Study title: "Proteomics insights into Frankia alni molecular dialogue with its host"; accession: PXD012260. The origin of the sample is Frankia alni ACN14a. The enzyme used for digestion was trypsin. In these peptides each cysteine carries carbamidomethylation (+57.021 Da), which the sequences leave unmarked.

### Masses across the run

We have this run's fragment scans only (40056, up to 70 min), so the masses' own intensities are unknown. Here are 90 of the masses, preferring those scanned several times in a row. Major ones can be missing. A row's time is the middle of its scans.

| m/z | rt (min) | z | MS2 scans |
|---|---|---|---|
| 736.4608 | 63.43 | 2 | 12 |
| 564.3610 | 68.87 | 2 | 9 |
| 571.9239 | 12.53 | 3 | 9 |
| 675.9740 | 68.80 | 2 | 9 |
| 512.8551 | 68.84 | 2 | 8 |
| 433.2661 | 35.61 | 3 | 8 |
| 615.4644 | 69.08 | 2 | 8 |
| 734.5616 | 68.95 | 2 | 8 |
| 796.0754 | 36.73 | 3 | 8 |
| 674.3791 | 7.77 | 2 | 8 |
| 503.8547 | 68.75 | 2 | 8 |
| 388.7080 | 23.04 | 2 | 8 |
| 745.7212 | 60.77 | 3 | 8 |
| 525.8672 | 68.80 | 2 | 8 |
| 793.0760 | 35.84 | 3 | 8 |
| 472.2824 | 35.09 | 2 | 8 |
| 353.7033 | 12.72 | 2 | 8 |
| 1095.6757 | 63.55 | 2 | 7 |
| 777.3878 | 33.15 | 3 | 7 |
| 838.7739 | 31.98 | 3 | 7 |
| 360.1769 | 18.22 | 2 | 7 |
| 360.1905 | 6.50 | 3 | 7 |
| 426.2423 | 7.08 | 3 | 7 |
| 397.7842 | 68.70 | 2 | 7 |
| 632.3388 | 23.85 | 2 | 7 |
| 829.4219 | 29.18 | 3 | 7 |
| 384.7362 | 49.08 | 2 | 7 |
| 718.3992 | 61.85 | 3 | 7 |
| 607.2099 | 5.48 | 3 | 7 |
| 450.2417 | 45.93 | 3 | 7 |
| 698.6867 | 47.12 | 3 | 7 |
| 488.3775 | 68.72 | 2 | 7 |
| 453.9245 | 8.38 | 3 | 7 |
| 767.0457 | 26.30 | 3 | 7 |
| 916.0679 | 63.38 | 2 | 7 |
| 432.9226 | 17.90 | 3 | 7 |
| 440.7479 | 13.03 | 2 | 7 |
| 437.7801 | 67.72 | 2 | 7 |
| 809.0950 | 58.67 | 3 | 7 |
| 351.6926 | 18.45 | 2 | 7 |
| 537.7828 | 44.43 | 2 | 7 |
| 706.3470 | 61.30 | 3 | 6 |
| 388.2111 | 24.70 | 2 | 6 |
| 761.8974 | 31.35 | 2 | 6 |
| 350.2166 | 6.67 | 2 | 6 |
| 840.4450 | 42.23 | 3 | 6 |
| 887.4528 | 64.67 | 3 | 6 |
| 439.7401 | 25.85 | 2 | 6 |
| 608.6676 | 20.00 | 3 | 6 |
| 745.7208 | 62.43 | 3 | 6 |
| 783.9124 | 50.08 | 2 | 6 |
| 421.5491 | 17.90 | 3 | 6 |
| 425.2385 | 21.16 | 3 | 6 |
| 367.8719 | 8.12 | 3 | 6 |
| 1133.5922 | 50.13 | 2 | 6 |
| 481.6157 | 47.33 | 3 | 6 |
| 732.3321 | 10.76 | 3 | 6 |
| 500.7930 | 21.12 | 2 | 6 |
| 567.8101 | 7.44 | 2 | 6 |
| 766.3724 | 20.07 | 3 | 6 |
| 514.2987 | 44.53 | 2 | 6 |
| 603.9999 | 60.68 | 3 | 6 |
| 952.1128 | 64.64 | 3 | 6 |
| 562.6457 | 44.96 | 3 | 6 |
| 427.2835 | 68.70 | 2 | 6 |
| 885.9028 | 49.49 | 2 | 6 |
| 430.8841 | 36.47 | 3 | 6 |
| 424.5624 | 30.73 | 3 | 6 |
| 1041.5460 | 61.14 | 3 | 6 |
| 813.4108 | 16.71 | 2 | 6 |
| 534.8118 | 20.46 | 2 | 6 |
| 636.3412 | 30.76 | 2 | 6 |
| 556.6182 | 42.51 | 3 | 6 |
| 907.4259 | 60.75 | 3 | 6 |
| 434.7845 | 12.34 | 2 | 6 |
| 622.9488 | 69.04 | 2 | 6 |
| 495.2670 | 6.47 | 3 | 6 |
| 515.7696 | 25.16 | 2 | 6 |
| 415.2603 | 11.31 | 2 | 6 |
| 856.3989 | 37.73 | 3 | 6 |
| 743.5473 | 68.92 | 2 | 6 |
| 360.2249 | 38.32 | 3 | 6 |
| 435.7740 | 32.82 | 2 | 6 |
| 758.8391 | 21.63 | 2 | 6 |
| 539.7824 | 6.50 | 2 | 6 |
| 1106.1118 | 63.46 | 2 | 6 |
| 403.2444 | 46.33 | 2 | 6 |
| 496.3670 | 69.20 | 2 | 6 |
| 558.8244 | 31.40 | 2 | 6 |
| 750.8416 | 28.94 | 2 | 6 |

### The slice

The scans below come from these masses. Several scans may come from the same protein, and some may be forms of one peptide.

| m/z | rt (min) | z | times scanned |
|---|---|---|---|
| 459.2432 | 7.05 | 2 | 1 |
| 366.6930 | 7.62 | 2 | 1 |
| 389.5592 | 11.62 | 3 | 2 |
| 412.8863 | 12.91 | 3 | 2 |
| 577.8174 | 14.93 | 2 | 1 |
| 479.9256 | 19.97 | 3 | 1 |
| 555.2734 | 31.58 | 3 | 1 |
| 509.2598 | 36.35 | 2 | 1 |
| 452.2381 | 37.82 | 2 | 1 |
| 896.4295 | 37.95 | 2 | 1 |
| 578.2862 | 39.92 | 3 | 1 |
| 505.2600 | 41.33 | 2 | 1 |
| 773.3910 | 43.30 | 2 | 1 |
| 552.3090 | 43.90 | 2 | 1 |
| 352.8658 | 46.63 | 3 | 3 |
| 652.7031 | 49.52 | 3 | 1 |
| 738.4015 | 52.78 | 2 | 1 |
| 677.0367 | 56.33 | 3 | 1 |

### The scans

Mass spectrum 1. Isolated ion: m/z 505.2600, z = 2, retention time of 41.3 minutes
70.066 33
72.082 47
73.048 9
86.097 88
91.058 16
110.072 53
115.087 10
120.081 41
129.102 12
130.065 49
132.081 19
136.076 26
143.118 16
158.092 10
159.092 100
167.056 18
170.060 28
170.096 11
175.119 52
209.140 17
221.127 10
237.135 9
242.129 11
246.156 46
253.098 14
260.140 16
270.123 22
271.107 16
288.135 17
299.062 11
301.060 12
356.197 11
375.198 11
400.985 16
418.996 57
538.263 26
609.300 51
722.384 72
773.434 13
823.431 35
Plausible peptides:
#1 WTLAYEAR (99%)
Annotation: 86.097 Imm-L/I | 136.076 Imm-Y | 158.092 y1-NH3 | 159.092 Imm-W | 175.119 y1 | 246.156 y2 | 260.140 a2 | 270.123 b2-H2O | 288.135 b2 | 375.198 y3 | 538.263 y4 | 609.300 y5 | 722.384 y6 | 823.431 y7

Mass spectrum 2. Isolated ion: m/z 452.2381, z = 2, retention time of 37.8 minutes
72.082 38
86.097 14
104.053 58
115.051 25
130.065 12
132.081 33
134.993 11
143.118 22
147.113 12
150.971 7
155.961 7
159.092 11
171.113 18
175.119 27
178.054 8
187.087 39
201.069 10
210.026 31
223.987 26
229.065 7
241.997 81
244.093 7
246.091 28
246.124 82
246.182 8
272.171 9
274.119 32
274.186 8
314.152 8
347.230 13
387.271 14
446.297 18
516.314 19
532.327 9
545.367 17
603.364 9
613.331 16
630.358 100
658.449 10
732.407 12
Plausible peptides:
#1 SWNELVR (99%)
Annotation: 72.082 Imm-V | 86.097 Imm-L/I | 159.092 Imm-W | 175.119 y1 | 246.124 a2 | 274.119 b2 | 274.186 y2 | 387.271 y3 | 516.314 y4 | 613.331 y5-NH3 | 630.358 y5
Another precursor seems to contribute: MNIVVTVK (2+), giving 147.113 y1 | 246.091 b2 | 246.182 y2 | 347.230 y3 | 446.297 y4 | 545.367 y5 | 658.449 y6

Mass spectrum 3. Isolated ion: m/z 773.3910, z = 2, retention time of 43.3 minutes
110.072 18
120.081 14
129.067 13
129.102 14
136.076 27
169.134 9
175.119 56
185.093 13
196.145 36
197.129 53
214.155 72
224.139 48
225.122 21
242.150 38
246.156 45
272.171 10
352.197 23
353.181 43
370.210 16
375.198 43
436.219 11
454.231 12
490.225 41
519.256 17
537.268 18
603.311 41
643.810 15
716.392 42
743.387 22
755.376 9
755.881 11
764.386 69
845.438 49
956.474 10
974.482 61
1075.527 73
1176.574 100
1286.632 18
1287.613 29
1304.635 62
Plausible peptides:
#1 QLQTTEELIDEAR (99%)
Annotation: 175.119 y1 | 214.155 a2 | 224.139 b2-H2O | 225.122 b2-NH3 | 242.150 b2 | 246.156 y2 | 352.197 b3-H2O | 353.181 b3-NH3 | 370.210 b3 | 375.198 y3 | 454.231 b4-NH3 | 490.225 y4 | 603.311 y5 | 643.810 y11-H2O 2+ | 716.392 y6 | 764.386 prec-H2O 2+ | 845.438 y7 | 956.474 y8-H2O | 974.482 y8 | 1075.527 y9 | 1176.574 y10 | 1286.632 y11-H2O | 1287.613 y11-NH3 | 1304.635 y11

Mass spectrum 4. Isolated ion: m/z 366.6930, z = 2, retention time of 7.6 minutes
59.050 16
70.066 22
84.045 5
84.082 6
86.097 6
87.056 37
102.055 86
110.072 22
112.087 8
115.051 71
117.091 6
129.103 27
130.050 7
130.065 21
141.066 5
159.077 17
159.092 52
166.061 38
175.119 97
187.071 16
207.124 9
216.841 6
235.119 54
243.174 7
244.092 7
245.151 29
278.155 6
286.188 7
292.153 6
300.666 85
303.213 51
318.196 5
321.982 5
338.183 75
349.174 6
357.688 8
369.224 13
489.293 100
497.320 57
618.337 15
Plausible peptides: unassigned

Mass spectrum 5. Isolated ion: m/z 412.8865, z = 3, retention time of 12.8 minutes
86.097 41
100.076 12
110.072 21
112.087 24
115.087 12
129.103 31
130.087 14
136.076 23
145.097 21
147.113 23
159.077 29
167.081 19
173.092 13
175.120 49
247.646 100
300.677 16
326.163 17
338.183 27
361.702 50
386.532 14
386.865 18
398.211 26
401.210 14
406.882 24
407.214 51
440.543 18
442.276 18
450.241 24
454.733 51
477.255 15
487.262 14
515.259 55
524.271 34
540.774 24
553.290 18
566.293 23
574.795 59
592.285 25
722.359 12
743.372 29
Plausible peptides:
#1 ATRGELDRYR (99%)
Annotation: 86.097 Imm-L/I | 112.087 Imm-R-NH3 | 136.076 Imm-Y | 145.097 a2 | 173.092 b2 | 175.120 y1 | 247.646 y3 2+ | 338.183 y2 | 361.702 y5 2+ | 406.882 prec-H2O 3+ | 407.214 prec-NH3 3+ | 450.241 b8 2+ | 454.733 y7 2+ | 477.255 y3-NH3 | 487.262 a5 | 515.259 b5 | 524.271 y8-NH3 2+ | 574.795 y9-NH3 2+ | 592.285 y4-NH3 | 743.372 b7

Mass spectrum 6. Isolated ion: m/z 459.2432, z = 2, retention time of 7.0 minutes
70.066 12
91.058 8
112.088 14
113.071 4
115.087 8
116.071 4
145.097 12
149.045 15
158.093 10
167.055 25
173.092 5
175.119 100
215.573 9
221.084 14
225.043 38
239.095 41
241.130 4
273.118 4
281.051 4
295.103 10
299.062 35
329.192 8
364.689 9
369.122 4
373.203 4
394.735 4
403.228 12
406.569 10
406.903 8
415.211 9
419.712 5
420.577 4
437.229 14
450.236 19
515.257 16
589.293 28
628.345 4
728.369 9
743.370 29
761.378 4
Relative to scan 5, the neutral mass is about 319.17 Da lighter. Shared peaks include scan 5's b2, b5, b7 and y1.
Plausible peptides:
#1 ATRGELDR (99%)
Annotation: 112.088 Imm-R-NH3 | 145.097 a2 | 158.093 y1-NH3 | 173.092 b2 | 175.119 y1 | 273.118 y2-NH3 | 329.192 b3 | 364.689 y6-NH3 2+ | 373.203 y6 2+ | 403.228 y3 | 415.211 y7-NH3 2+ | 450.236 prec-H2O 2+ | 515.257 b5 | 589.293 y5 | 628.345 b6 | 728.369 y6-NH3 | 743.370 b7

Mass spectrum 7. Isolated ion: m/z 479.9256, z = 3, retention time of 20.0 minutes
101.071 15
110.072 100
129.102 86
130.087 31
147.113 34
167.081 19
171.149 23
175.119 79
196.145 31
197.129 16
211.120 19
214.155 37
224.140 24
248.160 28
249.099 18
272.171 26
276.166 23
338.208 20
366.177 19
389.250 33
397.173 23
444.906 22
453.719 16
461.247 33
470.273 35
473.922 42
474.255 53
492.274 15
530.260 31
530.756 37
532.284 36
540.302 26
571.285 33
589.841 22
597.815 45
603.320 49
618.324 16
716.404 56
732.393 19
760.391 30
Plausible peptides:
#1 NKDDRPQLPTPR picked at isotope +1 (80%)
Annotation: 101.071 Imm-Q | 175.119 y1 | 272.171 y2 | 470.273 y4 | 540.302 y9 2+ | 597.815 y10 2+

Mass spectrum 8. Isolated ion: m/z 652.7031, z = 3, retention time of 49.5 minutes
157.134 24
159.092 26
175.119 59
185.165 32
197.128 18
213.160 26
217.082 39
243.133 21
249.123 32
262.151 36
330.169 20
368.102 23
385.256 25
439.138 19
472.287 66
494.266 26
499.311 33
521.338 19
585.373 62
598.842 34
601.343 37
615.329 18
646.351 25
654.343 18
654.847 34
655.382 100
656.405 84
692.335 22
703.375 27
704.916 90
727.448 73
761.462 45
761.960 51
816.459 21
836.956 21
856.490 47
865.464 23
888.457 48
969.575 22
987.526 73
Plausible peptides:
#1 TPTSHPAPVVLEAAISPLR (99%)
Annotation: 175.119 y1 | 185.165 internal VL-CO | 197.128 internal PV | 213.160 internal VL | 243.133 internal LE | 385.256 y3 | 472.287 y4 | 494.266 b10 2+ | 585.373 y5 | 615.329 b12 2+ | 656.405 y6 | 692.335 b7 | 727.448 y7 | 856.490 y8 | 888.457 b9 | 969.575 y9 | 987.526 b10

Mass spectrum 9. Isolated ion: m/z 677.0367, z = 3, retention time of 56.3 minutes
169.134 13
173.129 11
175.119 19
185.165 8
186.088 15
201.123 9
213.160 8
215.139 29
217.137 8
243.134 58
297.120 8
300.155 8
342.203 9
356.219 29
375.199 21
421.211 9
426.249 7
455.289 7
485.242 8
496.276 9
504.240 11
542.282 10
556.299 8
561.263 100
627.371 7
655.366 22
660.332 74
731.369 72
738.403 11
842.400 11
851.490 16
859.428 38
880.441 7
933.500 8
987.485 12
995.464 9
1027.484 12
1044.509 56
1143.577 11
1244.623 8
Plausible peptides: unassigned

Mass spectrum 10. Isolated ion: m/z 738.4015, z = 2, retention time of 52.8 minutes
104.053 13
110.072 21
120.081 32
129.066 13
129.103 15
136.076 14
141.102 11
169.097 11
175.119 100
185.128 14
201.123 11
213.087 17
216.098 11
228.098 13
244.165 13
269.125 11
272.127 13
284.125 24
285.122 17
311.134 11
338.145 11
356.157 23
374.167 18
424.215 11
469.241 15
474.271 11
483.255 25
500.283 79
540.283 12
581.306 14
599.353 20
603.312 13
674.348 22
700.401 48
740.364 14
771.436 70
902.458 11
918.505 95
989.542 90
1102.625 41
Plausible peptides:
#1 GASSALAFATVPIDR (90%)
Annotation: 120.081 Imm-F | 129.066 b2 | 175.119 y1 | 185.128 internal AL | 201.123 internal TV | 216.098 b3 | 285.122 b4-H2O | 356.157 b5-H2O | 374.167 b5 | 469.241 b6-H2O | 483.255 y4-NH3 | 500.283 y4 | 540.283 b7-H2O | 599.353 y5 | 700.401 y6 | 771.436 y7 | 918.505 y8 | 989.542 y9 | 1102.625 y10

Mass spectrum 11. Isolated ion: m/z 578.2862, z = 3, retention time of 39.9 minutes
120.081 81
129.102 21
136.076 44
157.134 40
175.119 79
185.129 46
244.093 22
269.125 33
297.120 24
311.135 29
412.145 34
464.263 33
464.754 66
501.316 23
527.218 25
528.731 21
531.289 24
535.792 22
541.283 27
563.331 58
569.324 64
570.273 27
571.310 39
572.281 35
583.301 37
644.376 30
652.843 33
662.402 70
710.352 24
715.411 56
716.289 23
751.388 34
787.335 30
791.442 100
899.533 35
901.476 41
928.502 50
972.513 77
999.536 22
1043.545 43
Plausible peptides:
#1 QGGADYAAAHEVVAFAR (99%)
Annotation: 120.081 Imm-F | 136.076 Imm-Y | 175.119 y1 | 244.093 internal GAD | 297.120 b4-NH3 | 412.145 b5-NH3 | 464.263 y4 | 464.754 y8 2+ | 527.218 b11-H2O 2+ | 535.792 y10 2+ | 563.331 y5 | 571.310 y11 2+ | 572.281 prec-H2O 3+ | 652.843 y12 2+ | 662.402 y6 | 710.352 y13 2+ | 787.335 b9-H2O | 791.442 y7 | 928.502 y8 | 999.536 y9
Another precursor seems to contribute: QQAIALGLGER (2+), giving 531.289 y5 | 644.376 y6 | 715.411 y7 | 899.533 y9

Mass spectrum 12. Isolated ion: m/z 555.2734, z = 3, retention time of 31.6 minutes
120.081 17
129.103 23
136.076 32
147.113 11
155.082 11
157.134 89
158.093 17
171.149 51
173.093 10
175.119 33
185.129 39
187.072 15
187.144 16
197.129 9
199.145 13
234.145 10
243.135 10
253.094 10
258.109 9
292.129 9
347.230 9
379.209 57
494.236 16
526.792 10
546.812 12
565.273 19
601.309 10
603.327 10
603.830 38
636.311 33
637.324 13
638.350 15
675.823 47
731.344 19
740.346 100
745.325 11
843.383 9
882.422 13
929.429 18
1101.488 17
Plausible peptides:
#1 ALESQRDEVAADFGR (99%)
Annotation: 120.081 Imm-F | 157.134 a2 | 158.093 y1-NH3 | 175.119 y1 | 185.129 b2 | 187.072 internal AD | 243.135 internal LE | 258.109 internal AAD | 379.209 y3 | 494.236 y4 | 565.273 y5 | 636.311 y6 | 675.823 y12 2+ | 731.344 y13-H2O 2+ | 740.346 y13 2+ | 929.429 b8

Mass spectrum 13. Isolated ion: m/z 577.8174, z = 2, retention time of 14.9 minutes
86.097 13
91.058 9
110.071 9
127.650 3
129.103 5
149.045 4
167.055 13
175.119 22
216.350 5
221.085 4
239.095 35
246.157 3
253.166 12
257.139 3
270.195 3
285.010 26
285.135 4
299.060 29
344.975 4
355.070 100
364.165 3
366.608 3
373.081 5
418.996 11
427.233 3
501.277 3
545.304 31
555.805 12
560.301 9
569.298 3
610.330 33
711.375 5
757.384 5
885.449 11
Plausible peptides:
#1 LRGAPDTPTAR (99%)
Annotation: 86.097 Imm-L/I | 175.119 y1 | 246.157 y2 | 253.166 b2-NH3 | 270.195 b2 | 427.233 y4-NH3 | 545.304 y5 | 569.298 prec-NH3 2+ | 610.330 b6 | 711.375 b7 | 757.384 y7 | 885.449 y9

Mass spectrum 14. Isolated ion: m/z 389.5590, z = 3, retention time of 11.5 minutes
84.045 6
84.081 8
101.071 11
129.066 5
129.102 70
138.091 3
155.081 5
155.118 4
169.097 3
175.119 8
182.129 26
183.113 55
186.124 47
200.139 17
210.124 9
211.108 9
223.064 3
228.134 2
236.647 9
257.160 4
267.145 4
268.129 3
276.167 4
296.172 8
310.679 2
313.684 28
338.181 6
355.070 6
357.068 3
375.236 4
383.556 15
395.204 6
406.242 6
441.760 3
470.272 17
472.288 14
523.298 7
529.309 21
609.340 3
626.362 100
Plausible peptides:
#1 QVGAGKPGPVTR (99%)
Annotation: 84.045 Imm-Q-NH3 | 84.081 Imm-K-NH3 | 101.071 a1 | 129.066 internal GA | 155.081 internal PG | 175.119 y1 | 186.124 internal GK | 200.139 a2 | 210.124 b2-H2O | 211.108 b2-NH3 | 228.134 b2 | 236.647 y4 2+ | 257.160 a3 | 267.145 b3-H2O | 268.129 b3-NH3 | 276.167 y2 | 310.679 b7-H2O 2+ | 313.684 y6 2+ | 338.181 b4-H2O | 375.236 y3 | 383.556 prec-H2O 3+ | 395.204 b5-H2O | 406.242 y8 2+ | 441.760 y9 2+ | 470.272 y10 2+ | 472.288 y4 | 523.298 b6-H2O | 529.309 y5 | 609.340 y6-NH3 | 626.362 y6

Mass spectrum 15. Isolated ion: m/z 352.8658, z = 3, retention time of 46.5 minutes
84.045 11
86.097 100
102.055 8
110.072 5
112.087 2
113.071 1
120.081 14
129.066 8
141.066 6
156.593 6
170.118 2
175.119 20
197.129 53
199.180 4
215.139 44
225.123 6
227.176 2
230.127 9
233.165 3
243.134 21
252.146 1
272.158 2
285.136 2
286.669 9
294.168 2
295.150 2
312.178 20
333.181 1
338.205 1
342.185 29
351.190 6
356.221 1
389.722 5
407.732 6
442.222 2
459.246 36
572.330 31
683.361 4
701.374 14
Plausible peptides:
#1 ELLEIFHR (99%)
Annotation: 84.045 Imm-E-H2O | 86.097 Imm-L/I | 102.055 a1 | 110.072 Imm-H | 112.087 Imm-R-NH3 | 120.081 Imm-F | 156.593 y2 2+ | 175.119 y1 | 199.180 internal LL-CO | 215.139 a2 | 225.123 b2-H2O | 227.176 internal LL | 230.127 y3 2+ | 243.134 b2 | 272.158 y6 3+ | 285.136 internal FH | 286.669 y4 2+ | 294.168 y2-H2O | 295.150 y2-NH3 | 312.178 y2 | 338.205 b3-H2O | 342.185 y5-H2O 2+ | 351.190 y5 2+ | 356.221 b3 | 407.732 y6 2+ | 442.222 y3-NH3 | 459.246 y3 | 572.330 y4 | 683.361 y5-H2O | 701.374 y5

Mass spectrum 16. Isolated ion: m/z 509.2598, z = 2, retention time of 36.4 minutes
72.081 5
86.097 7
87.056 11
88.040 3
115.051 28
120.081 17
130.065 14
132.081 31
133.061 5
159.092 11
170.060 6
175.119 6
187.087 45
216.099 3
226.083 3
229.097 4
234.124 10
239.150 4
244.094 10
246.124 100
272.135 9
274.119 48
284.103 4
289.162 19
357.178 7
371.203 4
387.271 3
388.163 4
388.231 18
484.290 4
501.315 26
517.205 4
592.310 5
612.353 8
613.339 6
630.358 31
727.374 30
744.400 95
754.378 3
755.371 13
Compared with scan 2, the neutral mass is about 114.04 Da heavier. Recurring here: scan 2's b2. Shifted by that mass: that scan's y1 to 289.162 (y2 here), y2 to 388.231 (y3 here), y3 to 501.315 (y4 here), y4 to 630.358 (y5 here), y5 to 744.400 (y6 here).
Plausible peptides:
#1 SWNELVRN (99%)
Annotation: 72.081 Imm-V | 86.097 Imm-L/I | 87.056 Imm-N | 115.051 y1-H2O | 133.061 y1 | 159.092 Imm-W | 216.099 internal NE-CO | 226.083 internal NE-H2O | 244.094 internal NE | 246.124 a2 | 272.135 y2-NH3 | 274.119 b2 | 289.162 y2 | 357.178 internal NEL | 371.203 y3-NH3 | 388.163 b3 | 388.231 y3 | 484.290 y4-NH3 | 501.315 y4 | 517.205 b4 | 612.353 y5-H2O | 630.358 y5 | 727.374 y6-NH3 | 744.400 y6

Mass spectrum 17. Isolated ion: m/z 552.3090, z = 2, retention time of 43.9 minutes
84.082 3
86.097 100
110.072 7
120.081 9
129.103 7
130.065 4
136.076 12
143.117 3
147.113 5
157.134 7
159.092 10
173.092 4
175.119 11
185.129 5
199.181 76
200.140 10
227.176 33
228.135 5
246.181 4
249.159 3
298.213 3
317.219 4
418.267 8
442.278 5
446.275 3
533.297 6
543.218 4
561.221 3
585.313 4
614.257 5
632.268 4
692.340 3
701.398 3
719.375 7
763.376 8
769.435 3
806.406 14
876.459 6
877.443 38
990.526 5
Plausible peptides:
#1 LLASWDTAVK (99%)
Annotation: 84.082 Imm-K-NH3 | 86.097 Imm-L/I | 129.103 y1-H2O | 147.113 y1 | 157.134 internal LA-CO | 159.092 Imm-W | 173.092 internal TA | 185.129 internal LA | 199.181 a2 | 227.176 b2 | 246.181 y2 | 298.213 b3 | 317.219 y3 | 418.267 y4 | 533.297 y5 | 719.375 y6 | 806.406 y7 | 877.443 y8 | 990.526 y9
Another precursor seems to contribute: NLLAMDATVR (2+), giving 175.119 y1 | 228.135 b2 | 446.275 y4 | 692.340 y6 | 763.376 y7 | 876.459 y8

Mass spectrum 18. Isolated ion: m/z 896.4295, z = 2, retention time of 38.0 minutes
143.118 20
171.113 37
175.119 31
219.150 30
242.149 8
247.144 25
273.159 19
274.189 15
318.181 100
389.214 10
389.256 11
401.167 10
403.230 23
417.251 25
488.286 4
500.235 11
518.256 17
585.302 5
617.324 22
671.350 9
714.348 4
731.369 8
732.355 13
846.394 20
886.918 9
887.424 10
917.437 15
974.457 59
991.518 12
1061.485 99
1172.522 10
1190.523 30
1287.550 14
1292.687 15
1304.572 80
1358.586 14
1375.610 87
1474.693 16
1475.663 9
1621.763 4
Plausible peptides:
#1 AVFVANESGANDVDEVR (99%)
Annotation: 143.118 a2 | 171.113 b2 | 175.119 y1 | 219.150 internal VF-CO | 247.144 internal VF | 274.189 y2 | 318.181 b3 | 389.256 a4 | 403.230 y3 | 417.251 b4 | 488.286 b5 | 518.256 y4 | 585.302 b6-NH3 | 617.324 y5 | 714.348 b7-NH3 | 731.369 b7 | 732.355 y6 | 846.394 y7 | 887.424 prec-H2O 2+ | 917.437 y8 | 974.457 y9 | 1061.485 y10 | 1172.522 y11-H2O | 1190.523 y11 | 1287.550 y12-NH3 | 1304.572 y12 | 1358.586 y13-NH3 | 1375.610 y13 | 1474.693 y14 | 1621.763 y15

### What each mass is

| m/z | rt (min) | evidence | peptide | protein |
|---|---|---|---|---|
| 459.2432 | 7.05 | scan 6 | ATRGELDR | ilvE |
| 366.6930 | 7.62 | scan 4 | no label | - |
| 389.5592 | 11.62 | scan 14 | QVGAGKPGPVTR | ilvE |
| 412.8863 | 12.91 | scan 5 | ATRGELDRYR | ilvE |
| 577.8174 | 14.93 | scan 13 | LRGAPDTPTAR | Acyltransferase (Q0RJB3) |
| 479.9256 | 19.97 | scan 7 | NKDDRPQLPTPR picked at isotope +1 (uncertain) | Uncharacterized protein (Q0RR57), if the peptide is right |
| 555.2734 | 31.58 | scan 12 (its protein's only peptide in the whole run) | ALESQRDEVAADFGR | TetR-family transcriptional regulator (Partial match) (Q0RK07) (rests on one peptide) |
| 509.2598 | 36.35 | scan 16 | SWNELVRN | ilvE |
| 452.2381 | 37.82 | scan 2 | SWNELVR | ilvE |
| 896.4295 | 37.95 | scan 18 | AVFVANESGANDVDEVR | ybeY |
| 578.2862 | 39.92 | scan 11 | QGGADYAAAHEVVAFAR | 3-keto-5-aminohexanoate cleavage enzyme (Q0RJV2) |
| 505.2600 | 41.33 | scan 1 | WTLAYEAR | 3-keto-5-aminohexanoate cleavage enzyme (Q0RJV2) |
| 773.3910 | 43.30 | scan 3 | QLQTTEELIDEAR | 3-keto-5-aminohexanoate cleavage enzyme (Q0RJV2) |
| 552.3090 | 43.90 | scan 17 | LLASWDTAVK | ybeY |
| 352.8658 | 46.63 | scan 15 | ELLEIFHR | ilvE |
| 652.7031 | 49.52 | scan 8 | TPTSHPAPVVLEAAISPLR | 3-keto-5-aminohexanoate cleavage enzyme (Q0RJV2) |
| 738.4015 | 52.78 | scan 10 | GASSALAFATVPIDR | Acyltransferase (Q0RJB3) |
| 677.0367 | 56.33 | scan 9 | no label | - |

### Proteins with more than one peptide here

- Scans 1, 3, 8 and 11: 4 peptides of 3-keto-5-aminohexanoate cleavage enzyme (FRAAL3565, Q0RJV2). These scans cover residues 4-22, 26-38, 134-150 and 168-175 of its 301 residues.
- Scans 2, 5, 6, 14, 15 and 16: 6 peptides of Branched-chain-amino-acid aminotransferase (ilvE, Q0RDJ5). These scans cover residues 261-298 of its 298 residues.
- Scans 10 and 13: 2 peptides of Acyltransferase (FRAAL3756, Q0RJB3). These scans cover residues 70-84 and 329-339 of its 361 residues.
- Scans 17 and 18: 2 peptides of Endoribonuclease YbeY (ybeY, Q0RP74). These scans cover residues 2-18 and 146-155 of its 181 residues.